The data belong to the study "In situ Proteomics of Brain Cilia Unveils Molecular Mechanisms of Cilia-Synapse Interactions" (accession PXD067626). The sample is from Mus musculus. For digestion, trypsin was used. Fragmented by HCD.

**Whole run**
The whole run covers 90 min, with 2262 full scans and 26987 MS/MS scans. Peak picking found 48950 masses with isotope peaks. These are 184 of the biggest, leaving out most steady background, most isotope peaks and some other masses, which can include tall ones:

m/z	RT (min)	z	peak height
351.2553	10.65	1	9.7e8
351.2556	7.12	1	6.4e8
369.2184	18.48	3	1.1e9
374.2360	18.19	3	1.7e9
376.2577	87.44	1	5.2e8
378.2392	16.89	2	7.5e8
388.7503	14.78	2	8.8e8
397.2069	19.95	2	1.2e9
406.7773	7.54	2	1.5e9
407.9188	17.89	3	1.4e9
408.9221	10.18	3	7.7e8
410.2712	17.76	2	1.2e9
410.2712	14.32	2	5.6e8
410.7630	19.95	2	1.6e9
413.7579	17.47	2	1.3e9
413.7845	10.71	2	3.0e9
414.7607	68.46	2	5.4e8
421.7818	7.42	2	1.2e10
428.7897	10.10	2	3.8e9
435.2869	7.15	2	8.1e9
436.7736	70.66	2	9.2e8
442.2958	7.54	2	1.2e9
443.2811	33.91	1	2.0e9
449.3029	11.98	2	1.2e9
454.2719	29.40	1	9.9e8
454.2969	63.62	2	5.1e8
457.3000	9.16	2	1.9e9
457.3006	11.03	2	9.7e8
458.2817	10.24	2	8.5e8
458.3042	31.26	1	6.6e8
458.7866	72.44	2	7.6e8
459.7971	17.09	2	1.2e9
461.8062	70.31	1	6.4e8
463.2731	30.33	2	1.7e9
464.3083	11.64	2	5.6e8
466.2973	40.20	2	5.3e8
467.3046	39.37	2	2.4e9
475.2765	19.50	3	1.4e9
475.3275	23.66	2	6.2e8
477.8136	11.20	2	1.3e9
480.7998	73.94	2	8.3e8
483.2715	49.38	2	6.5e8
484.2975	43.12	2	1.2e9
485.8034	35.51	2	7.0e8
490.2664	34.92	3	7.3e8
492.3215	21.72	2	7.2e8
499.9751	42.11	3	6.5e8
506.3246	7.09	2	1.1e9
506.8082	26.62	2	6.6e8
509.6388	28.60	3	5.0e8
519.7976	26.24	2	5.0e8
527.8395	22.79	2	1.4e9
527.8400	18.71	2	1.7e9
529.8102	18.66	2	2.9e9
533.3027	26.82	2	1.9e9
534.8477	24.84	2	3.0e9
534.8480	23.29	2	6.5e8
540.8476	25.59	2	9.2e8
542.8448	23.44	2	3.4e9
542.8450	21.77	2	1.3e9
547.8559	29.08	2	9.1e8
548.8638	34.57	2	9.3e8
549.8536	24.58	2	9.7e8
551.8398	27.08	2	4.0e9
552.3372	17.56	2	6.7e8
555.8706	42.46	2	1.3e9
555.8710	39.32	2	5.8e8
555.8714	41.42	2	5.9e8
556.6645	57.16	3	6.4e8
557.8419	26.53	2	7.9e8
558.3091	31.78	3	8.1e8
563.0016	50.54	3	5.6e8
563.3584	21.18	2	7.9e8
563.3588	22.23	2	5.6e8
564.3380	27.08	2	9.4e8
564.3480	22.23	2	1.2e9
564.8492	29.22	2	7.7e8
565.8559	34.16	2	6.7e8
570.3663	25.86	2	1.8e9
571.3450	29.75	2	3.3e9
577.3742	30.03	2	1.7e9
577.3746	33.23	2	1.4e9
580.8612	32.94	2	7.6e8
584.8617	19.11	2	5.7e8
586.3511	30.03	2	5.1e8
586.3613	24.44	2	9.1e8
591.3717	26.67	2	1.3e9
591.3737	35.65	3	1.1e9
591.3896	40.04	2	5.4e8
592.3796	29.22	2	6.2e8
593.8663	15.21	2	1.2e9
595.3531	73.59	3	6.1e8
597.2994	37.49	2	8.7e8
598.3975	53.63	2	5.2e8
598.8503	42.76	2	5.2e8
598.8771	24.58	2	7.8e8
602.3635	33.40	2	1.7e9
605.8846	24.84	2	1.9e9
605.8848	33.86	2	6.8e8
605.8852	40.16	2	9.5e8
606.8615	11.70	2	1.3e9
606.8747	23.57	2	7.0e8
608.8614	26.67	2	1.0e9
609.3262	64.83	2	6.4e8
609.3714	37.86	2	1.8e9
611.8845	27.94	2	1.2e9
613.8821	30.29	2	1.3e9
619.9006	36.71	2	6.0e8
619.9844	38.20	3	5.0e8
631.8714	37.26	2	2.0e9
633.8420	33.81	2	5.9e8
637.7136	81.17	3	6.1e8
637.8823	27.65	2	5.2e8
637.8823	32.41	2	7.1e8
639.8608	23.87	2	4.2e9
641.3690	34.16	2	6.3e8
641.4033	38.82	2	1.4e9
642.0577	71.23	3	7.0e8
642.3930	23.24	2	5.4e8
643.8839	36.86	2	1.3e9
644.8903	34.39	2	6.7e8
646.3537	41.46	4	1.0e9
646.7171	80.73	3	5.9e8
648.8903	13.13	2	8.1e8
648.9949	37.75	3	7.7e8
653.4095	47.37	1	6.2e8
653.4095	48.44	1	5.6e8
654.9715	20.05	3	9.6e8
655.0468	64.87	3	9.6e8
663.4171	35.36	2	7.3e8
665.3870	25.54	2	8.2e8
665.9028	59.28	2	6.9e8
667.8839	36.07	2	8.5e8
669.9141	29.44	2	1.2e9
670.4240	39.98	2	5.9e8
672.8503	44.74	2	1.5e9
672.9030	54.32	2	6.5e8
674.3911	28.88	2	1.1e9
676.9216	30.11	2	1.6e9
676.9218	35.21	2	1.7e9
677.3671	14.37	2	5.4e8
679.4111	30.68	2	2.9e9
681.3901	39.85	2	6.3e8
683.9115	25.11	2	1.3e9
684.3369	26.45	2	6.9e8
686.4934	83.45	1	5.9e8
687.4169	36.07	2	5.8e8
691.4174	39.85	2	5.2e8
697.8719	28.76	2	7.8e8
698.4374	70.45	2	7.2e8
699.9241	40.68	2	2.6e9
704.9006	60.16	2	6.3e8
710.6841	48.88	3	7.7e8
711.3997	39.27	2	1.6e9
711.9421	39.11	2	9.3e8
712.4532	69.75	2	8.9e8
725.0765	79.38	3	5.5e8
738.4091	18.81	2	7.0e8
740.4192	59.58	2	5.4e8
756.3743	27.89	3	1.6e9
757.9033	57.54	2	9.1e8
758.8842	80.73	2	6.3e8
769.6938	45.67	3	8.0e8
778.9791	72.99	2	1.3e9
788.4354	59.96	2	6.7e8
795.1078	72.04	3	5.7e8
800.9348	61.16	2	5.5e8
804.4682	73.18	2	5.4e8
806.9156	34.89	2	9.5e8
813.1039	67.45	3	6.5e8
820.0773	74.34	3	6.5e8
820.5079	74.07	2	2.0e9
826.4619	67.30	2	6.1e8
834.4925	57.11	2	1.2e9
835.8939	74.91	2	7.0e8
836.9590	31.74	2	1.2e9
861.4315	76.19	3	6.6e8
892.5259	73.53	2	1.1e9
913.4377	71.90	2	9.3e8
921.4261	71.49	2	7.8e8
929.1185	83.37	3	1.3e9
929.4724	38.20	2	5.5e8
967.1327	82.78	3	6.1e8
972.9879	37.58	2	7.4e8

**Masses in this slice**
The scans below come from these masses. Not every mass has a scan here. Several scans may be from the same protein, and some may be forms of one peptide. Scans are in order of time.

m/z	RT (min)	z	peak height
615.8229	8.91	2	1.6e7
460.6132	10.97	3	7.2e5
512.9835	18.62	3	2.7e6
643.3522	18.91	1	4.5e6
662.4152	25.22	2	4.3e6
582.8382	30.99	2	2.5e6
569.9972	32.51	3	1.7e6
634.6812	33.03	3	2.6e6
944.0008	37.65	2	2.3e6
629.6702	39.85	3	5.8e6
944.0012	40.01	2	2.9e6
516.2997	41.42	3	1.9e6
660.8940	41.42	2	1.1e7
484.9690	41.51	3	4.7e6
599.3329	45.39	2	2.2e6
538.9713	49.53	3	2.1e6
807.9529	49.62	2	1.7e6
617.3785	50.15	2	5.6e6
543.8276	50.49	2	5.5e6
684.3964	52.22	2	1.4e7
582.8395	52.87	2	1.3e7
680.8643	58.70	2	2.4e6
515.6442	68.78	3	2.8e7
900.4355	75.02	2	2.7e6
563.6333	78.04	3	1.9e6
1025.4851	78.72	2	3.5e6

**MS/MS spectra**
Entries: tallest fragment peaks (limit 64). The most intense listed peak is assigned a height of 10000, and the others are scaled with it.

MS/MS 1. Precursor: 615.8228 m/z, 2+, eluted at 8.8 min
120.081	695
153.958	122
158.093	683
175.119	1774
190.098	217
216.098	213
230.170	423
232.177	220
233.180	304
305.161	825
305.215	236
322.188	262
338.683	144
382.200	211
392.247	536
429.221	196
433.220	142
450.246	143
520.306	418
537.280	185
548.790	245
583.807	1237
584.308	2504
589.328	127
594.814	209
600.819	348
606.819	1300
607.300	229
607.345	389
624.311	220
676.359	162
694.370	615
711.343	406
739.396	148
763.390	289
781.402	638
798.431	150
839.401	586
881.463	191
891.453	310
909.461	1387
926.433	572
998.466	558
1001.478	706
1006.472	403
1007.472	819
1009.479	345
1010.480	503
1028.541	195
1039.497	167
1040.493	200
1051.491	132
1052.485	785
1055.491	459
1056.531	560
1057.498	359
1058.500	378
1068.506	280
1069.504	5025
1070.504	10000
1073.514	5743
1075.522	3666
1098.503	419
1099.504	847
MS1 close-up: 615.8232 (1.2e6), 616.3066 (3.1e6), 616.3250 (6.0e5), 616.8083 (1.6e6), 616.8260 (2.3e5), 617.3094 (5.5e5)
Potential peptides:
#1 [TMTpro]-SQSSSQFR, probability 0.99
Protein: Serine/threonine-protein phosphatase 2A 56 kDa regulatory subunit epsilon isoform (Ppp2r5e, Q61151)
Ions assigned: 120.081 F immonium; 158.093 y1-NH3; 175.119 y1; 305.161 y2-NH3; 305.215 cleaved tag; 322.188 y2; 392.247 b1; 433.220 y3-NH3; 450.246 y3; 520.306 b2; 537.280 y4; 589.328 b3-H2O; 606.819 parent-H2O 2+; 624.311 y5; 676.359 b4-H2O; 694.370 b4; 711.343 y6; 763.390 b5-H2O; 781.402 b5; 839.401 y7; 881.463 a6; 891.453 b6-H2O; 909.461 b6; 1028.541 a7; 1039.497 b7-NH3; 1040.493 b7-NH3 isotope; 1056.531 b7

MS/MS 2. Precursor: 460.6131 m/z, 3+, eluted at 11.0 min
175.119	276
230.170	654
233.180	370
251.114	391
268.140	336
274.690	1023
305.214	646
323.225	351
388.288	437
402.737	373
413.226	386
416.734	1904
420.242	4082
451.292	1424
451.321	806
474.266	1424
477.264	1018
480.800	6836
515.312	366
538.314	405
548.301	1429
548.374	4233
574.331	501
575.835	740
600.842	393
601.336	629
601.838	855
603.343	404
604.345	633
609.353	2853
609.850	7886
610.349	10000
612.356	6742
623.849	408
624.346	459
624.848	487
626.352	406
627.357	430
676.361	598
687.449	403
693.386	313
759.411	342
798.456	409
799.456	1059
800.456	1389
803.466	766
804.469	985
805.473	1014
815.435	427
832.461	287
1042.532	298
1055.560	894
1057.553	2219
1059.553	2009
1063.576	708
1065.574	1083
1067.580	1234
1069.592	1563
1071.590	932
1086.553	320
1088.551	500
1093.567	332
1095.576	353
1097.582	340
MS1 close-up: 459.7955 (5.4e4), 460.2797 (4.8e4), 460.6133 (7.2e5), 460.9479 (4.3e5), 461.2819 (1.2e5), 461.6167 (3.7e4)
Potential peptides:
#1 [TMTpro]-N[Deamidated]GAQRPK[TMTpro], probability 0.99
Protein: Metabotropic glutamate receptor 3 (Grm3, Q9QYS2)
Ions assigned: 274.690 y2 2+; 305.214 cleaved tag; 413.226 internal GAQR; 416.734 b5 2+; 420.242 b1; 451.321 y1; 477.264 b2; 480.800 y6 2+; 548.301 b3; 548.374 y2; 676.361 b4; 687.449 y3-NH3; 804.469 a5; 805.473 a5 isotope; 815.435 b5-NH3; 832.461 b5

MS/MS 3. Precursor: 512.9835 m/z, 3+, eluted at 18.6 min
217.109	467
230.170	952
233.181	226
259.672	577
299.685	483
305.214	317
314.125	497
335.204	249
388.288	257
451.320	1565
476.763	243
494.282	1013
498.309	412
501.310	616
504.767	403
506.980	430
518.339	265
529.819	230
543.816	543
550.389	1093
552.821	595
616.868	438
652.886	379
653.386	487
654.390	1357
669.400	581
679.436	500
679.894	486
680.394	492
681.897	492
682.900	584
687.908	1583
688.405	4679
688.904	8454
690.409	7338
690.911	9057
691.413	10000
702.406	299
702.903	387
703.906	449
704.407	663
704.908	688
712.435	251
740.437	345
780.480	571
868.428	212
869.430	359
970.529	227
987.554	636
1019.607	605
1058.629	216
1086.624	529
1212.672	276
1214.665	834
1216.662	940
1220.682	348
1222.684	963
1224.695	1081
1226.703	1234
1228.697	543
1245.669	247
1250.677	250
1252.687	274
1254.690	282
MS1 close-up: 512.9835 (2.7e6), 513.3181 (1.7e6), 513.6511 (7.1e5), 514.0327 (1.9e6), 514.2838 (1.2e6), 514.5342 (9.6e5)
Potential peptides:
#1 [TMTpro]-GRPAATEVK[TMTpro], probability 0.99
Protein: PC4 and SFRS1-interacting protein (Psip1, Q99JF8)
Ions assigned: 259.672 b2 2+; 299.685 b3-NH3 2+; 305.214 cleaved tag; 335.204 b4-NH3 2+; 451.320 y1; 494.282 b7 2+; 501.310 b2-NH3; 506.980 parent-H2O 3+; 518.339 b2; 543.816 b8 2+; 550.389 y2; 669.400 b4-NH3; 679.436 y3; 740.437 b5-NH3; 780.480 y4; 970.529 b7-NH3; 987.554 b7; 1019.607 y7; 1058.629 a8; 1086.624 b8

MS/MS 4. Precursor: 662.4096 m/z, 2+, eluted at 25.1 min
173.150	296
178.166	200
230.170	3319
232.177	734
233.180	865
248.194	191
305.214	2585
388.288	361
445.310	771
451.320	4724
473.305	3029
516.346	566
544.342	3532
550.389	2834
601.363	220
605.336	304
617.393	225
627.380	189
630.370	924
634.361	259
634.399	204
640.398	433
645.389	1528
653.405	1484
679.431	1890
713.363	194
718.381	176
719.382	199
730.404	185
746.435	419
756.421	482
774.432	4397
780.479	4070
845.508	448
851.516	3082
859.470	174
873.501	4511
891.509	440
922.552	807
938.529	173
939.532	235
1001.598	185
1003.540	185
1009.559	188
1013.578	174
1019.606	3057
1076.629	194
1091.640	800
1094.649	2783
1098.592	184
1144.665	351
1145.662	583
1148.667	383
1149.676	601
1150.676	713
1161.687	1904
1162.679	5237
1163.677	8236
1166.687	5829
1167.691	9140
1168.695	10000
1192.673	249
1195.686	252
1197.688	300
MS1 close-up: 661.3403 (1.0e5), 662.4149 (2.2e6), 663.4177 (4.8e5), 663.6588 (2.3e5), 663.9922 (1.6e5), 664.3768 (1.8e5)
Relative to scan 3, the neutral mass is about 213.12 Da lighter. Shared peaks include that scan's y1, y2, y3 and y4. Moved by the same mass: scan 3's b7 to 774.432 (b5 here), b8 to 873.501 (b6 here).
Potential peptides:
#1 [TMTpro]-PAATEVK[TMTpro], probability 0.99
Protein: PC4 and SFRS1-interacting protein (Psip1, Q99JF8)
Ions assigned: 305.214 cleaved tag; 445.310 a2; 451.320 y1; 473.305 b2; 516.346 a3; 544.342 b3; 550.389 y2; 617.393 a4; 627.380 b4-H2O; 645.389 b4; 653.405 parent-H2O 2+; 679.431 y3; 746.435 a5; 756.421 b5-H2O; 774.432 b5; 780.479 y4; 845.508 a6; 851.516 y5; 873.501 b6; 922.552 y6

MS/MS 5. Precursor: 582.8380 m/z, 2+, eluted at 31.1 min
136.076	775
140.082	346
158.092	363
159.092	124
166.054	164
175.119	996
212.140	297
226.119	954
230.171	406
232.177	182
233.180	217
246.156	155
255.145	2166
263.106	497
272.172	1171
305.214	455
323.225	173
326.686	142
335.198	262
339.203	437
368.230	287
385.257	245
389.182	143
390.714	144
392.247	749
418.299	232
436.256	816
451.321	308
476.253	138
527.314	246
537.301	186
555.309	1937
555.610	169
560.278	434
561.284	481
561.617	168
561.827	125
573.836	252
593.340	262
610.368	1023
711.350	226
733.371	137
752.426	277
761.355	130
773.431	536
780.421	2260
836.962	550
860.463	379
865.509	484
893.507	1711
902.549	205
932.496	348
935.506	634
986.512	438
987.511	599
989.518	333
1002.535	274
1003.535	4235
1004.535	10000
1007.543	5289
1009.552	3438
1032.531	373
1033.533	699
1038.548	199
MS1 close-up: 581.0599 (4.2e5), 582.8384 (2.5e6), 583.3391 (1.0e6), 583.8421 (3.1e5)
Potential peptides:
#1 [TMTpro]-SYPQLPR, probability 0.98
Protein: Protein SCAI (Scai, Q8C8N2)
Ions assigned: 136.076 Y immonium; 158.092 y1-NH3; 175.119 y1; 255.145 y2-NH3; 272.172 y2; 305.214 cleaved tag; 339.203 internal PQL; 368.230 y3-NH3; 385.257 y3; 389.182 internal YPQ; 392.247 b1; 436.256 internal PQLP; 527.314 a2; 537.301 b2-H2O; 555.309 b2; 573.836 parent-H2O 2+; 593.340 y5-NH3; 610.368 y5; 752.426 a4; 773.431 y6; 780.421 b4; 865.509 a5; 893.507 b5

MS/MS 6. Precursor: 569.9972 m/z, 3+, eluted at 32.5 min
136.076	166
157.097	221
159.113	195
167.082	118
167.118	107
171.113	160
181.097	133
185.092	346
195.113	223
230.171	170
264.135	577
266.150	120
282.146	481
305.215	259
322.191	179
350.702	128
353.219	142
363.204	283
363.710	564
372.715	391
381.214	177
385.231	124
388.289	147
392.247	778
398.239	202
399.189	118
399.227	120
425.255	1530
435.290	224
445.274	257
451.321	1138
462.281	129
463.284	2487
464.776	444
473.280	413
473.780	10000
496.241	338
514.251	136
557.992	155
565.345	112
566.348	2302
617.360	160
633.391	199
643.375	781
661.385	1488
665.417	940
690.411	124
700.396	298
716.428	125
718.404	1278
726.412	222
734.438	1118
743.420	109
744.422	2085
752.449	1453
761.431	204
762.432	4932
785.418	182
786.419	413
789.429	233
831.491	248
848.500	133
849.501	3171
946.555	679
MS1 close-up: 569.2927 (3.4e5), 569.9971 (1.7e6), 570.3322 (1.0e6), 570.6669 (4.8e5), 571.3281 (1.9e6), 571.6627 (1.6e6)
Potential peptides:
#1 [TMTpro]-SAPTTPPSVDK[TMTpro], probability 0.99
Protein: Serine/threonine-protein phosphatase 2A 56 kDa regulatory subunit epsilon isoform (Ppp2r5e, Q61151)
Ions assigned: 157.097 internal PS-CO; 167.082 internal PS-H2O; 167.118 internal PP-CO; 185.092 internal PS; 195.113 internal PP; 264.135 internal PPS-H2O; 282.146 internal PPS; 305.215 cleaved tag; 381.214 internal PPSV; 392.247 b1; 399.189 internal PSVD; 425.255 y5 2+; 435.290 a2; 445.274 b2-H2O; 451.321 y1; 463.284 b2; 464.776 y6-H2O 2+; 473.780 y6 2+; 496.241 internal PPSVD; 566.348 y2; 633.391 a4; 643.375 b4-H2O; 661.385 b4; 665.417 y3; 734.438 y4-H2O; 744.422 b5-H2O; 752.449 y4; 762.432 b5; 831.491 y5-H2O; 849.501 y5; 946.555 y6

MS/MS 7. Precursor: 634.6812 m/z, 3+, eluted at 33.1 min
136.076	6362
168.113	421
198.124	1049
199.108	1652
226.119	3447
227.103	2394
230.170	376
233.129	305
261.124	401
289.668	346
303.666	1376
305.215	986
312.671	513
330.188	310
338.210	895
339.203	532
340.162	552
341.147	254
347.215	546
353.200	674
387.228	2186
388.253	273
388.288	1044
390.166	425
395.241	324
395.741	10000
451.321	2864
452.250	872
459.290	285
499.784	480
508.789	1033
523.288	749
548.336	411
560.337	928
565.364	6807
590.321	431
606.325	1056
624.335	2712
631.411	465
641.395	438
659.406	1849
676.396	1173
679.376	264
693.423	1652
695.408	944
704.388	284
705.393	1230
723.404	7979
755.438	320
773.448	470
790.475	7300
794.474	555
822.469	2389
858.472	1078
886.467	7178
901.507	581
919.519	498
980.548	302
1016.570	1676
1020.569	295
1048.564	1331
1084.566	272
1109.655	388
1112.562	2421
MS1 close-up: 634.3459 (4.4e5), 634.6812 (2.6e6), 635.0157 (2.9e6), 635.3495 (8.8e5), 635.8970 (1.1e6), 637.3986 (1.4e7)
Potential peptides:
#1 [TMTpro]-M[Oxidation]ATVYPEPQNK[TMTpro], probability 0.99
Protein: NADP-dependent malic enzyme (Me1, P06801)
Ions assigned: 136.076 Y immonium; 198.124 internal PQ-CO; 199.108 internal PE-CO; 226.119 internal PQ; 227.103 internal PE; 233.129 internal YP-CO; 261.124 internal YP; 305.215 cleaved tag; 340.162 internal PQN; 347.215 y3 2+; 387.228 y4-NH3 2+; 390.166 internal YPE; 395.741 y4 2+; 451.321 y1; 452.250 b1; 459.290 b2-CH4SO; 499.784 y6-H2O 2+; 508.789 y6 2+; 523.288 b2; 548.336 y2-NH3; 560.337 b3-CH4SO; 565.364 y2; 590.321 y7 2+; 606.325 b3-H2O; 624.335 b3; 659.406 b4-CH4SO; 676.396 y3-NH3; 693.423 y3; 695.408 a4; 705.393 b4-H2O; 723.404 b4; 773.448 y4-NH3; 790.475 y4; 822.469 b5-CH4SO; 858.472 a5; 886.467 b5; 901.507 y5-H2O; 919.519 y5; 1016.570 y6; 1048.564 b7-CH4SO; 1084.566 a7; 1112.562 b7

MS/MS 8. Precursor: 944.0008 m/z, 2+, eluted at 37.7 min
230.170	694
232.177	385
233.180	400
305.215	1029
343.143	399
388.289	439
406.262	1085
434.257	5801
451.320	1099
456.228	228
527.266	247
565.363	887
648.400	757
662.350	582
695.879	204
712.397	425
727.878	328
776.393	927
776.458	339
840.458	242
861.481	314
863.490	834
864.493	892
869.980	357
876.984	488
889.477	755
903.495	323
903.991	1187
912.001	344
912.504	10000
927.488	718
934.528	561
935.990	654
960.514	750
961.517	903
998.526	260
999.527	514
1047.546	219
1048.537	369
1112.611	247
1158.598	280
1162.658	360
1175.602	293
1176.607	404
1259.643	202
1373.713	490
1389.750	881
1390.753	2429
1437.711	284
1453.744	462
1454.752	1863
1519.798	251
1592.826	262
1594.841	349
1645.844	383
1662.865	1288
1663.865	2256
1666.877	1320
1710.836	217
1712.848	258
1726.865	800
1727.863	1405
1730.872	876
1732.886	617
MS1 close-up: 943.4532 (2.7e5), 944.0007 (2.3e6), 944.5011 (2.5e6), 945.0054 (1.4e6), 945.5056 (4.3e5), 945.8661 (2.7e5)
Potential peptides:
#1 [TMTpro]-EPMNLASQM[Oxidation]NK[TMTpro], probability 0.99
Protein: Protein SCAI (Scai, Q8C8N2)
Ions assigned: 305.215 cleaved tag; 343.143 internal PMN; 406.262 a1; 434.257 b1; 451.320 y1; 456.228 internal PMNL; 527.266 internal PMNLA; 565.363 y2; 648.400 y3-CH4SO; 662.350 b3; 712.397 y3; 776.393 b4; 776.458 y4-CH4SO; 840.458 y4; 861.481 a5; 863.490 y5-CH4SO; 864.493 y5-CH4SO isotope; 889.477 b5; 912.001 parent-CH4SO 2+; 927.488 y5; 934.528 y6-CH4SO; 960.514 b6; 961.517 b6 isotope; 998.526 y6; 1047.546 b7; 1175.602 b8; 1176.607 b8 isotope; 1389.750 y10-CH4SO; 1453.744 y10

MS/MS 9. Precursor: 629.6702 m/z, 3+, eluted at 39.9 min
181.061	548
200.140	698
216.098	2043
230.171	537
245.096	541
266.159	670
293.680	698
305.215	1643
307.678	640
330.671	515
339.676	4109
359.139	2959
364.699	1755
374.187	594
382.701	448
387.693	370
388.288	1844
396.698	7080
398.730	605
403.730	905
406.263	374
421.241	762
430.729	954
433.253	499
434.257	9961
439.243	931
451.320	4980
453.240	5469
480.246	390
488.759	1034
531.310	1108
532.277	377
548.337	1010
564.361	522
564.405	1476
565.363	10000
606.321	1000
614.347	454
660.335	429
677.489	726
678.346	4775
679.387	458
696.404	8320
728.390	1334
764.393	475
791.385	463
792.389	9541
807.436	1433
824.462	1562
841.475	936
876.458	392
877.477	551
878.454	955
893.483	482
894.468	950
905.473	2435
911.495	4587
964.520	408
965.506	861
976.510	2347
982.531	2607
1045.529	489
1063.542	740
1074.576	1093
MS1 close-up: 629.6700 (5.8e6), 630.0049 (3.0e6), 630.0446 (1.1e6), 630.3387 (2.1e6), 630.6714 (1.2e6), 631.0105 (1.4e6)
The same neutral mass as scan 8, at another charge, but 2 min later. A modification may sit on another residue here, which would move the fragments between the two sites. Shared peaks include scan 8's b1, y1 and y2.
Potential peptides:
#1 [TMTpro]-EPM[Oxidation]NLASQMNK[TMTpro], probability 0.99
Protein: Protein SCAI (Scai, Q8C8N2)
Ions assigned: 216.098 internal SQ; 245.096 internal PM[Oxidation]; 305.215 cleaved tag; 359.139 internal PM[Oxidation]N; 406.263 a1; 434.257 b1; 451.320 y1; 531.310 b2; 548.337 y2-NH3; 565.363 y2; 614.347 b3-CH4SO; 660.335 b3-H2O; 678.346 b3; 696.404 y3; 728.390 b4-CH4SO; 764.393 a4; 792.389 b4; 807.436 y4-NH3; 824.462 y4; 841.475 b5-CH4SO; 877.477 a5; 893.483 y5-H2O; 894.468 y5-NH3; 905.473 b5; 911.495 y5; 964.520 y6-H2O; 965.506 y6-NH3; 976.510 b6; 982.531 y6; 1045.529 b7-H2O; 1063.542 b7

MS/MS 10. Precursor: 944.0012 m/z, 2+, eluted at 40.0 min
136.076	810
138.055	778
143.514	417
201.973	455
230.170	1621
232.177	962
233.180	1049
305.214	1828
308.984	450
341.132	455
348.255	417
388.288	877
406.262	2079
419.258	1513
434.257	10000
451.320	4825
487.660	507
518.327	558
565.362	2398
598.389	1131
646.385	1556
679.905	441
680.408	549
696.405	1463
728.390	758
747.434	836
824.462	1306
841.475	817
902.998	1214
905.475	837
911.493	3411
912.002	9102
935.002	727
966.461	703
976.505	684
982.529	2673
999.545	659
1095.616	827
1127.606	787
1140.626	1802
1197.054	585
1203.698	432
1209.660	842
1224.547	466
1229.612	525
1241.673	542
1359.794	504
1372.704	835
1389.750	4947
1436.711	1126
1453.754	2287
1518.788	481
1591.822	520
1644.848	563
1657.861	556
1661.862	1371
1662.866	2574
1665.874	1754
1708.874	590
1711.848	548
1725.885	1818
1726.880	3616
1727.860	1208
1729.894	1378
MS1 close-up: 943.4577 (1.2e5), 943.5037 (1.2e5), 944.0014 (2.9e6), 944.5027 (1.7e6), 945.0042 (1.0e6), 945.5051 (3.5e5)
Same precursor as scan 8, but 2 min later. A modification may sit on another residue here, which would move the fragments between the two sites. Shared peaks include scan 8's b1, y1, y2 and y10.
Potential peptides:
#1 [TMTpro]-EPM[Oxidation]NLASQMNK[TMTpro], probability 0.95
Protein: Protein SCAI (Scai, Q8C8N2)
Ions assigned: 305.214 cleaved tag; 406.262 a1; 434.257 b1; 451.320 y1; 565.362 y2; 696.405 y3; 728.390 b4-CH4SO; 824.462 y4; 841.475 b5-CH4SO; 905.475 b5; 911.493 y5; 912.002 parent-CH4SO 2+; 935.002 parent-H2O 2+; 976.505 b6; 982.529 y6; 999.545 b7-CH4SO; 1095.616 y7; 1127.606 b8-CH4SO; 1209.660 y8; 1389.750 y10-CH4SO; 1453.754 y10

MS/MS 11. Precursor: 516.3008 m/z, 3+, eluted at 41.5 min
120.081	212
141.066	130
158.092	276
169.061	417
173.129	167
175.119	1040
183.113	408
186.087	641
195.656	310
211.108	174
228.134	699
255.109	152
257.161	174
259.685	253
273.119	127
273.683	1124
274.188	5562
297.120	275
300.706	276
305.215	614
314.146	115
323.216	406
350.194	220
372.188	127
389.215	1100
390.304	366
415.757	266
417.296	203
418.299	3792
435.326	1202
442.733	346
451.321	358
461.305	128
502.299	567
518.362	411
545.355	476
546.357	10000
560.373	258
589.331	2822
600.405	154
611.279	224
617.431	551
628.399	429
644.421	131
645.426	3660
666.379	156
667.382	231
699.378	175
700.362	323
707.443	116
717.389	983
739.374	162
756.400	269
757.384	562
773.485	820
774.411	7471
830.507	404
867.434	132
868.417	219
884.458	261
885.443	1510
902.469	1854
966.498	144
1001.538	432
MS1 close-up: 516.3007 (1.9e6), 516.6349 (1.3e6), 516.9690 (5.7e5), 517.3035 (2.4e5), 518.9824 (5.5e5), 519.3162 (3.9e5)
Potential peptides:
#1 [TMTpro]-LQVQGQSIDVR, probability 0.99
Protein: Brain mitochondrial carrier protein 1 (Slc25a14, Q9Z2B2)
Ions assigned: 158.092 y1-NH3; 175.119 y1; 186.087 internal QG; 228.134 internal QV; 255.109 internal GQS-H2O; 257.161 y2-NH3; 273.119 internal GQS; 274.188 y2; 305.215 cleaved tag; 314.146 internal QGQ; 350.194 y6-H2O 2+; 372.188 y3-NH3; 389.215 y3; 390.304 a1; 418.299 b1; 442.733 y8-H2O 2+; 502.299 y4; 518.362 a2; 546.357 b2; 589.331 y5; 617.431 a3; 628.399 b3-NH3; 645.426 b3; 699.378 y6-H2O; 700.362 y6-NH3; 717.389 y6; 756.400 y7-H2O; 757.384 y7-NH3; 773.485 b4; 774.411 y7; 830.507 b5; 884.458 y8-H2O; 885.443 y8-NH3; 902.469 y8; 1001.538 y9

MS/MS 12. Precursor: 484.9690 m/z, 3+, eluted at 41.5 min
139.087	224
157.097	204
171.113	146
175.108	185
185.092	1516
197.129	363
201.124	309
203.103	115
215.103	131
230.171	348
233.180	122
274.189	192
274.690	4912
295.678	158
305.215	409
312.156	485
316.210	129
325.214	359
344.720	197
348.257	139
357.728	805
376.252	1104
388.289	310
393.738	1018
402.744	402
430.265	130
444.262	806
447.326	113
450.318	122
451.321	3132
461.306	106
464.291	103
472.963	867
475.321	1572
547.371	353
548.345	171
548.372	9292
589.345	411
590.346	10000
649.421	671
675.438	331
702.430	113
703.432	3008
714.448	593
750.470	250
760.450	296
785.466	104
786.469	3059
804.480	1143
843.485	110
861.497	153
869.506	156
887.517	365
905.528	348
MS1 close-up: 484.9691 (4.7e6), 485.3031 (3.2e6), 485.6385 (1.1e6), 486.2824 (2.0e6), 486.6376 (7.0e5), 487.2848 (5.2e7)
Potential peptides:
#1 [TMTpro]-AVDITTPK[TMTpro], probability 0.99
Protein: PC4 and SFRS1-interacting protein (Psip1, Q99JF8)
Ions assigned: 175.108 internal TT-CO; 185.092 internal TT-H2O; 203.103 internal TT; 215.103 internal VD; 274.690 y2 2+; 305.215 cleaved tag; 316.210 y3-H2O 2+; 325.214 y3 2+; 348.257 a1; 376.252 b1; 447.326 a2; 451.321 y1; 475.321 b2; 548.372 y2; 590.346 b3; 649.421 y3; 675.438 a4; 703.432 b4; 750.470 y4; 786.469 b5-H2O; 804.480 b5; 887.517 b6-H2O; 905.528 b6

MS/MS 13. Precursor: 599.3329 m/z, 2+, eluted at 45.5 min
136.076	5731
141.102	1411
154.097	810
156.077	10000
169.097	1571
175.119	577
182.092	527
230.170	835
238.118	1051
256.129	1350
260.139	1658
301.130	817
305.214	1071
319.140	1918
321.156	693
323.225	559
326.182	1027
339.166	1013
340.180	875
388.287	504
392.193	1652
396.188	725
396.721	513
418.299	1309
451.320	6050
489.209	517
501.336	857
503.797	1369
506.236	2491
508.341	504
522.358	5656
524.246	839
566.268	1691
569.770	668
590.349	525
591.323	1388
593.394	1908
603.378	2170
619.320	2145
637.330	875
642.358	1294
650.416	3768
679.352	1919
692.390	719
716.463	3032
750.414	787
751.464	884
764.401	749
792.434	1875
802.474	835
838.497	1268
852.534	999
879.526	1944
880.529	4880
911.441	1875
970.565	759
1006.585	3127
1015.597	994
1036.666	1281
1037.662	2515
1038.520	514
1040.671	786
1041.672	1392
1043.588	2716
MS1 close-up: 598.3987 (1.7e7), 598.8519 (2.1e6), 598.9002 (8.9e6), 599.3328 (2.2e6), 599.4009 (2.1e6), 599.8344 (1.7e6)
Potential peptides:
#1 [TMTpro]-IGQLYYH, probability 0.95
Protein: Protein SCAI (Scai, Q8C8N2)
Ions assigned: 136.076 Y immonium; 156.077 y1; 301.130 y2-H2O; 305.214 cleaved tag; 319.140 y2; 418.299 b1; 603.378 b3; 716.463 b4; 879.526 b5

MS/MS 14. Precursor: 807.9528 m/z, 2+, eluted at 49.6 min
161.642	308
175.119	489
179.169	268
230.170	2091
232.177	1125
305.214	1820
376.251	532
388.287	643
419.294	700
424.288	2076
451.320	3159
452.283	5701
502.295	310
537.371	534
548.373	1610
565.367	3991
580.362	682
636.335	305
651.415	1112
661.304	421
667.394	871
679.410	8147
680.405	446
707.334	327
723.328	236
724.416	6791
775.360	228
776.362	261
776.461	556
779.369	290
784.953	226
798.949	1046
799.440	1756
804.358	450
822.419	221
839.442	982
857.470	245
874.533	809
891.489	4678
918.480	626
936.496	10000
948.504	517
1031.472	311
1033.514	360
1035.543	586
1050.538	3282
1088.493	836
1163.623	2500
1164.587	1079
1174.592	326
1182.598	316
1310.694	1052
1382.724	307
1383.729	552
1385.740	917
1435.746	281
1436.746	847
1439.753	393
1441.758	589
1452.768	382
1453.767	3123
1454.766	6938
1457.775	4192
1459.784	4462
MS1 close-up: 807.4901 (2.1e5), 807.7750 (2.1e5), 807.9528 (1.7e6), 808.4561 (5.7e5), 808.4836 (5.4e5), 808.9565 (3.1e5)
Potential peptides:
#1 [TMTpro]-FLNPDGSEK[TMTpro], probability 0.99
Protein: Prostacyclin synthase (Ptgis, O35074)
Ions assigned: 305.214 cleaved tag; 424.288 a1; 451.320 y1; 452.283 b1; 537.371 a2; 565.367 b2; 580.362 y2; 651.415 a3; 667.394 y3; 679.410 b3; 724.416 y4; 776.461 b4; 798.949 parent-H2O 2+; 799.440 parent-NH3 2+; 822.419 y5-NH3; 839.442 y5; 891.489 b5; 918.480 y6-H2O; 936.496 y6; 948.504 b6; 1033.514 y7-NH3; 1035.543 b7; 1050.538 y7; 1163.623 y8; 1164.587 b8

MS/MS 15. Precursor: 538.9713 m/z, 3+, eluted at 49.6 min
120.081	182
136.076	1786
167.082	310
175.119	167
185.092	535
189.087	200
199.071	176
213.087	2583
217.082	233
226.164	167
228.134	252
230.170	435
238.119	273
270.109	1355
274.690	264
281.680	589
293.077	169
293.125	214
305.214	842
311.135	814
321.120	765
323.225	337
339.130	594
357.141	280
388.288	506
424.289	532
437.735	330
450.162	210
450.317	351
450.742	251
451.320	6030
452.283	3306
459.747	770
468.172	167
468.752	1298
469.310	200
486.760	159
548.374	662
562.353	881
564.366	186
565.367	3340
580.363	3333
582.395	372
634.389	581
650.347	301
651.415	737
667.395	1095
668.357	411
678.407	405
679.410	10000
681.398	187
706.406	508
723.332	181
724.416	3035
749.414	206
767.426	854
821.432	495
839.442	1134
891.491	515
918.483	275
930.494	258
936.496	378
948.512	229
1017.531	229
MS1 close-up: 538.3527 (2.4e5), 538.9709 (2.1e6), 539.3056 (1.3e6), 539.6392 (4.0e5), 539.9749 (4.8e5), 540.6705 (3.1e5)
Same neutral mass as scan 14, in a different charge state and at about the same time. The peaks in common include that scan's b5, b6, y1, y2, y3, y4, y5 and y6.
Potential peptides:
#1 [TMTpro]-FLNPDGSEK[TMTpro], probability 0.99
Protein: Prostacyclin synthase (Ptgis, O35074)
Ions assigned: 120.081 F immonium; 185.092 internal PD-CO; 189.087 internal SE-CO; 199.071 internal SE-H2O; 213.087 internal PD; 217.082 internal SE; 226.164 y1 2+; 228.134 internal LN; 270.109 internal PDG; 281.680 y2-H2O 2+; 305.214 cleaved tag; 357.141 internal PDGS; 424.289 a1; 451.320 y1; 452.283 b1; 459.747 y6-H2O 2+; 468.752 y6 2+; 562.353 y2-H2O; 565.367 b2; 580.363 y2; 651.415 a3; 667.395 y3; 679.410 b3; 706.406 y4-H2O; 724.416 y4; 821.432 y5-H2O; 839.442 y5; 891.491 b5; 918.483 y6-H2O; 930.494 b6-H2O; 936.496 y6; 948.512 b6; 1017.531 b7-H2O

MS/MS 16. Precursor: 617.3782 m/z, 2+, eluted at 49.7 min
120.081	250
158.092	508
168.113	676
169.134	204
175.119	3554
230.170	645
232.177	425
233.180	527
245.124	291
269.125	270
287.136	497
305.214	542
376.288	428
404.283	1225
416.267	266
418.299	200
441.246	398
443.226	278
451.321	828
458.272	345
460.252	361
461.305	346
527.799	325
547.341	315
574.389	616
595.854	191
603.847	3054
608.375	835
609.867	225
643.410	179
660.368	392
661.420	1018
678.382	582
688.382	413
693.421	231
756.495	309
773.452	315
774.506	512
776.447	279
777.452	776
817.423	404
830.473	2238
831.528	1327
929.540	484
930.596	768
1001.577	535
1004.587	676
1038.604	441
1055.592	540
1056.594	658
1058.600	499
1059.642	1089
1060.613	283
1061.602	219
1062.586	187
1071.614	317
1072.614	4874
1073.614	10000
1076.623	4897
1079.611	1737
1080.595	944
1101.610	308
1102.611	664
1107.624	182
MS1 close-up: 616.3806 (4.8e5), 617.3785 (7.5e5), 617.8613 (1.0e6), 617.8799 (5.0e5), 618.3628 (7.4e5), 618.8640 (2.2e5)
Potential peptides:
#1 [TMTpro]-VGLSIGVER, probability 0.99
Protein: Histidine--tRNA ligase, cytoplasmic (Hars1, Q61035) (or a close relative)
Ions assigned: 158.092 y1-NH3; 175.119 y1; 287.136 y2-NH3; 305.214 cleaved tag; 376.288 a1; 404.283 b1; 443.226 y4-NH3; 460.252 y4; 461.305 b2; 574.389 b3; 608.375 parent-H2O 2+; 643.410 b4-H2O; 660.368 y6; 661.420 b4; 756.495 b5-H2O; 773.452 y7; 774.506 b5; 830.473 y8; 831.528 b6; 930.596 b7; 1059.642 b8

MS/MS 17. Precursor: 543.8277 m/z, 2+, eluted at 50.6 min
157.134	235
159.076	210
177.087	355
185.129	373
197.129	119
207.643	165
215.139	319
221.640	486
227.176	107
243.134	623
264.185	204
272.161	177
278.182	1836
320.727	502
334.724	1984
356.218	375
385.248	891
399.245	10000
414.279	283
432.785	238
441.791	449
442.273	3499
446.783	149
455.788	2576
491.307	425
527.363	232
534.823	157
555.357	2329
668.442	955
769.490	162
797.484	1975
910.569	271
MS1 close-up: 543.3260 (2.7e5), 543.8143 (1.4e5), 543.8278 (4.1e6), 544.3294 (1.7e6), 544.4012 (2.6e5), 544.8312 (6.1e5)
Potential peptides:
#1 [TMTpro]-HILELAS, probability 0.99
Protein: Protein SCAI (Scai, Q8C8N2)
Ions assigned: 157.134 internal LA-CO; 159.076 y2-H2O; 177.087 y2; 185.129 internal LA; 215.139 internal LE-CO; 227.176 internal IL; 243.134 internal LE; 272.161 y3-H2O; 356.218 internal ILE; 399.245 b4 2+; 414.279 a1; 442.273 b1; 446.783 b5-H2O 2+; 455.788 b5 2+; 491.307 b6 2+; 527.363 a2; 534.823 parent-H2O 2+; 555.357 b2; 668.442 b3; 769.490 a4; 797.484 b4; 910.569 b5

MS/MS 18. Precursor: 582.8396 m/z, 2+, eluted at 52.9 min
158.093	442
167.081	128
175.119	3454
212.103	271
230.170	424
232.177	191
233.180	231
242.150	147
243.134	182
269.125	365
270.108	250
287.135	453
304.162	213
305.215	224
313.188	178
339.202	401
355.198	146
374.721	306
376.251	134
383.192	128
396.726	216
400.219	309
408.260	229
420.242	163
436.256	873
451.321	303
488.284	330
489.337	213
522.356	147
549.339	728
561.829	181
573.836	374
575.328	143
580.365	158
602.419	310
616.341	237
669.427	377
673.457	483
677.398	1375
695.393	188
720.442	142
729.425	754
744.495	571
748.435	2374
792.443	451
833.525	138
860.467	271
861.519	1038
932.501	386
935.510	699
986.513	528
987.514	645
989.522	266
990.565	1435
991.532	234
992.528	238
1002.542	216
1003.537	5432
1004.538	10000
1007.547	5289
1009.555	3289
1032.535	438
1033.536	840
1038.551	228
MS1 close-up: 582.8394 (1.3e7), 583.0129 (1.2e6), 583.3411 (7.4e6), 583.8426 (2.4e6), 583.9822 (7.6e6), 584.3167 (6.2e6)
Potential peptides:
#1 [TMTpro]-MLQALER, probability 0.99
Protein: Protein SCAI (Scai, Q8C8N2)
Ions assigned: 158.093 y1-NH3; 175.119 y1; 287.135 y2-NH3; 304.162 y2; 305.215 cleaved tag; 313.188 internal LQA; 400.219 y3-NH3; 408.260 a1; 436.256 b1; 488.284 y4; 549.339 b2; 573.836 parent-H2O 2+; 616.341 y5; 677.398 b3; 720.442 a4; 729.425 y6; 748.435 b4; 833.525 a5; 861.519 b5; 990.565 b6

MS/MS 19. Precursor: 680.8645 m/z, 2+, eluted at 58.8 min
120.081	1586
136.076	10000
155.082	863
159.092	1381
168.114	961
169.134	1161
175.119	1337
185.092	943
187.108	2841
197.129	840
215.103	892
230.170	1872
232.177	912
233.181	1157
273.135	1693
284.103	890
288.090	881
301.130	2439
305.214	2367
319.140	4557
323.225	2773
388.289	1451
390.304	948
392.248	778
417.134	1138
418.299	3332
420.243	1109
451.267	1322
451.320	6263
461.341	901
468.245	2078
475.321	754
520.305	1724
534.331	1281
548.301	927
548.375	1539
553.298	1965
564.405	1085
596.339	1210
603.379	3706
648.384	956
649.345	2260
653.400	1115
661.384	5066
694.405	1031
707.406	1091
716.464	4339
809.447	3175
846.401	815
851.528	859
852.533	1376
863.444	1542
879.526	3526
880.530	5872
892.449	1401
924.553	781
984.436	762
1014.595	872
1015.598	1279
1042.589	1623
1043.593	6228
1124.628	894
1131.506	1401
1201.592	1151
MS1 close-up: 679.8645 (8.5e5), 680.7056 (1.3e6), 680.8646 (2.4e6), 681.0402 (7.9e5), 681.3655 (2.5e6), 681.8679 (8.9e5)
Against scan 13, this peptide measures about 163.06 Da heavier. Recurring here: that scan's b1, b3, b4 and b5. Moved by the same mass: scan 13's y1 to 319.140 (y2 here).
Potential peptides:
#1 [TMTpro]-IGQLYYHY, probability 0.98
Protein: Protein SCAI (Scai, Q8C8N2)
Ions assigned: 136.076 Y immonium; 301.130 y2-H2O; 305.214 cleaved tag; 319.140 y2; 390.304 a1; 418.299 b1; 475.321 b2; 603.379 b3; 716.464 b4; 851.528 a5; 879.526 b5; 1014.595 a6; 1042.589 b6

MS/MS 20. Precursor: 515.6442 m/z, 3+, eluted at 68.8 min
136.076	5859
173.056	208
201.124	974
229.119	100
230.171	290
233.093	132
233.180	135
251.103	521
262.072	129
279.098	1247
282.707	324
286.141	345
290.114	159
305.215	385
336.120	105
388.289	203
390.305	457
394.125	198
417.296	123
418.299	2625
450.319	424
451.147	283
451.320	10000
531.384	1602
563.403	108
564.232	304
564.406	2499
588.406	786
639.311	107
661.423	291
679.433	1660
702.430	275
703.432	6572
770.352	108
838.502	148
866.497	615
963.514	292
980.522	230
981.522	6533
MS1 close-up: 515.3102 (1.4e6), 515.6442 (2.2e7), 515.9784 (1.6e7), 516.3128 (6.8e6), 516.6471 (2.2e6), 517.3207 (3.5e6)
Potential peptides:
#1 [TMTpro]-ILGDYDIK[TMTpro], probability 0.99
Protein: Synapsin-2 (Syn2, Q64332)
Ions assigned: 136.076 Y immonium; 173.056 internal GD; 201.124 internal DI-CO; 229.119 internal DI; 251.103 internal DY-CO; 279.098 internal DY; 282.707 y2 2+; 286.141 internal LGD; 305.215 cleaved tag; 336.120 internal GDY; 390.305 a1; 394.125 internal DYD; 418.299 b1; 451.147 internal GDYD; 451.320 y1; 531.384 b2; 564.406 y2; 588.406 b3; 661.423 y3-H2O; 679.433 y3; 703.432 b4; 838.502 a5; 866.497 b5; 963.514 b6-H2O; 981.522 b6

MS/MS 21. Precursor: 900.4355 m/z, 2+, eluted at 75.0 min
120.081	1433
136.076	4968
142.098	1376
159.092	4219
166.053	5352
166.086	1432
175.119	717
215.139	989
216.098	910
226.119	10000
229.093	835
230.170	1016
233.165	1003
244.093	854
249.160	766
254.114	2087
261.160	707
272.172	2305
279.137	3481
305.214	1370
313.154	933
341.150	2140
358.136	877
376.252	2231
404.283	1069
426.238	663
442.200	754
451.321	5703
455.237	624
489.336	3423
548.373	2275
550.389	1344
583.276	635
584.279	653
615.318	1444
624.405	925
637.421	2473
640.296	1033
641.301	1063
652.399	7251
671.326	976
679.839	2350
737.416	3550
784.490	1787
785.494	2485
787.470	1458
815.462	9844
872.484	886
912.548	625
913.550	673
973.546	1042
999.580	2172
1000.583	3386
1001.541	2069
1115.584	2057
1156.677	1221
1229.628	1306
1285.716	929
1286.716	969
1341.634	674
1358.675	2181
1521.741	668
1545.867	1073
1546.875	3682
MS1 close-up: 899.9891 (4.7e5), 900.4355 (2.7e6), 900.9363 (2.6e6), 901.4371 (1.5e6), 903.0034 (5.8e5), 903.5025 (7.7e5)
Potential peptides:
#1 [TMTpro]-ALYYWNNEYIM[Oxidation], probability 0.99
Protein: Serine/threonine-protein phosphatase 2A 56 kDa regulatory subunit epsilon isoform (Ppp2r5e, Q61151) (or a close relative)
Ions assigned: 136.076 Y immonium; 159.092 W immonium; 166.053 y1; 215.139 y2-CH4SO; 279.137 y2; 305.214 cleaved tag; 358.136 internal NNE; 376.252 b1; 442.200 y3; 489.336 b2; 624.405 a3; 652.399 b3; 787.470 a4; 815.462 b4; 973.546 a5; 1001.541 b5; 1115.584 b6; 1229.628 b7; 1341.634 b8-NH3; 1358.675 b8; 1521.741 b9

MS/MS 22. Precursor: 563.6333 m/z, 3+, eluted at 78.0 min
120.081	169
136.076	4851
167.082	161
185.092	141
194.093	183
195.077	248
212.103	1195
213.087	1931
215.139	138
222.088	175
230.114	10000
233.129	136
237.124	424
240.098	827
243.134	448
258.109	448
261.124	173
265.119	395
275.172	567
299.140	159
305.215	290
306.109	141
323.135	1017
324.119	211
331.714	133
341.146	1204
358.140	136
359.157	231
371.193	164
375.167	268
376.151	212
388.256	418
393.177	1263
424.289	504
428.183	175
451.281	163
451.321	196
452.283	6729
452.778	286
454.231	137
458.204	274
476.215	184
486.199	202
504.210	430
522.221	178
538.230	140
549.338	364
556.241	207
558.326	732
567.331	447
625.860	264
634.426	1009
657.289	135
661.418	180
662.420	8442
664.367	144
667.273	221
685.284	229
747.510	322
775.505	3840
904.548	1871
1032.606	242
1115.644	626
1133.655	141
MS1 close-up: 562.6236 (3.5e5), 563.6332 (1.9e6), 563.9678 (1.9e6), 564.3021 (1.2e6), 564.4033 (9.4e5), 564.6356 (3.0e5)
Potential peptides:
#1 [TMTpro]-FPLIEQTYYPN, probability 0.99
Protein: Synapsin-2 (Syn2, Q64332)
Ions assigned: 120.081 F immonium; 136.076 Y immonium; 212.103 y2-H2O; 213.087 y2-NH3; 215.139 internal IE-CO; 230.114 y2; 233.129 internal YP-CO; 237.124 internal TY-CO; 240.098 internal EQ-H2O; 243.134 internal IE; 258.109 internal EQ; 261.124 internal YP; 265.119 internal TY; 305.215 cleaved tag; 341.146 internal EQT-H2O; 359.157 internal EQT; 371.193 internal IEQ; 375.167 y3-H2O; 376.151 y3-NH3; 393.177 y3; 424.289 a1; 428.183 internal TYY; 452.283 b1; 522.221 internal EQTY; 538.230 y4-H2O; 549.338 b2; 556.241 y4; 634.426 a3; 657.289 y5; 662.420 b3; 747.510 a4; 775.505 b4; 904.548 b5; 1032.606 b6; 1115.644 b7-H2O; 1133.655 b7

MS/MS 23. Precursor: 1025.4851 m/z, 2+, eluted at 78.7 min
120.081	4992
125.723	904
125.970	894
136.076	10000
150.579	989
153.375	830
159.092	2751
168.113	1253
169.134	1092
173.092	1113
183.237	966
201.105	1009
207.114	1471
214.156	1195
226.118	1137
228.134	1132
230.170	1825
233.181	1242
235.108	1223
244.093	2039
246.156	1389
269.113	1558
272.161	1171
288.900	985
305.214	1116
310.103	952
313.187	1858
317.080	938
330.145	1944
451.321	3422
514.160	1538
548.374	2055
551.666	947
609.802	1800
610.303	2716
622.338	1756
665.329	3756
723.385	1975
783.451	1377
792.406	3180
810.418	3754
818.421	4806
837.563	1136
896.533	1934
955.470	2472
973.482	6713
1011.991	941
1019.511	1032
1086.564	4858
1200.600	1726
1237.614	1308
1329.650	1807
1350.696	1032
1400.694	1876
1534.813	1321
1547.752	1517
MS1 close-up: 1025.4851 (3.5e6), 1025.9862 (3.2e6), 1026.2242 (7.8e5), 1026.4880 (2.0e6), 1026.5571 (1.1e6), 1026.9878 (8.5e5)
Potential peptides:
#1 [TMTpro]-TSETSYLNEAFSFYS, probability 0.99
Protein: Protein SCAI (Scai, Q8C8N2)
Ions assigned: 120.081 F immonium; 136.076 Y immonium; 207.114 internal FS-CO; 228.134 internal LN; 235.108 internal FS; 244.093 internal NE; 269.113 y2; 305.214 cleaved tag; 622.338 b3; 723.385 b4; 792.406 b5-H2O; 810.418 b5; 955.470 b6-H2O; 973.482 b6; 1086.564 b7; 1200.600 b8; 1329.650 b9; 1400.694 b10; 1547.752 b11

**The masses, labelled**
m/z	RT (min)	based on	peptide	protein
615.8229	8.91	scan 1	[TMTpro]-SQSSSQFR	Ppp2r5e
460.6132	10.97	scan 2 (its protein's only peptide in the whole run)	[TMTpro]-N[Deamidated]GAQRPK[TMTpro]	Grm3 (rests on one peptide)
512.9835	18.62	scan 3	[TMTpro]-GRPAATEVK[TMTpro]	Psip1
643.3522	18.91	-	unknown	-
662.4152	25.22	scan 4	[TMTpro]-PAATEVK[TMTpro]	Psip1
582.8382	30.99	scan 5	[TMTpro]-SYPQLPR	Scai
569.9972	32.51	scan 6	[TMTpro]-SAPTTPPSVDK[TMTpro]	Ppp2r5e
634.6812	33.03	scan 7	[TMTpro]-M[Oxidation]ATVYPEPQNK[TMTpro]	Me1
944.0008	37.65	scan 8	[TMTpro]-EPMNLASQM[Oxidation]NK[TMTpro]	Scai
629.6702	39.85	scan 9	[TMTpro]-EPM[Oxidation]NLASQMNK[TMTpro]	Scai
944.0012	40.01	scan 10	[TMTpro]-EPM[Oxidation]NLASQMNK[TMTpro]	Scai
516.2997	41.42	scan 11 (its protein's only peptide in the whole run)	[TMTpro]-LQVQGQSIDVR	Slc25a14 (rests on one peptide)
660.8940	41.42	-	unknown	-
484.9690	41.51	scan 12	[TMTpro]-AVDITTPK[TMTpro]	Psip1
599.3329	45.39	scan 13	[TMTpro]-IGQLYYH	Scai
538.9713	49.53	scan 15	[TMTpro]-FLNPDGSEK[TMTpro]	Ptgis
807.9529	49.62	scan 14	[TMTpro]-FLNPDGSEK[TMTpro]	Ptgis
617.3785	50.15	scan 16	[TMTpro]-VGLSIGVER	Hars1 (or a close relative)
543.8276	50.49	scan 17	[TMTpro]-HILELAS	Scai
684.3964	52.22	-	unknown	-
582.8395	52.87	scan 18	[TMTpro]-MLQALER	Scai
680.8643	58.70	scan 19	[TMTpro]-IGQLYYHY	Scai
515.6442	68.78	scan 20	[TMTpro]-ILGDYDIK[TMTpro]	Syn2
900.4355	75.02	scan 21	[TMTpro]-ALYYWNNEYIM[Oxidation]	Ppp2r5e (or a close relative)
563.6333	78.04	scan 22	[TMTpro]-FPLIEQTYYPN	Syn2
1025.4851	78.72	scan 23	[TMTpro]-TSETSYLNEAFSFYS	Scai

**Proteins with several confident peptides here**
- Scans 1, 6 and 21: 3 peptides of Serine/threonine-protein phosphatase 2A 56 kDa regulatory subunit epsilon isoform (Ppp2r5e, Q61151). These scans cover residues 3-13, 30-37 and 363-373 of its 467 residues. 1 of the peptides could also come from a close relative.
- Scans 3, 4 and 12: 3 peptides of PC4 and SFRS1-interacting protein (Psip1, Q99JF8). These scans cover residues 136-143 and 180-188 of its 528 residues.
- Scans 5, 8, 9, 10, 13, 17, 18, 19 and 23: 7 peptides of Protein SCAI (Scai, Q8C8N2). These scans cover residues 130-137, 141-155, 300-317, 566-572 and 584-590 of its 606 residues.
- Scans 20 and 22: 2 peptides of Synapsin-2 (Syn2, Q64332). These scans cover residues 136-143 and 245-255 of its 586 residues.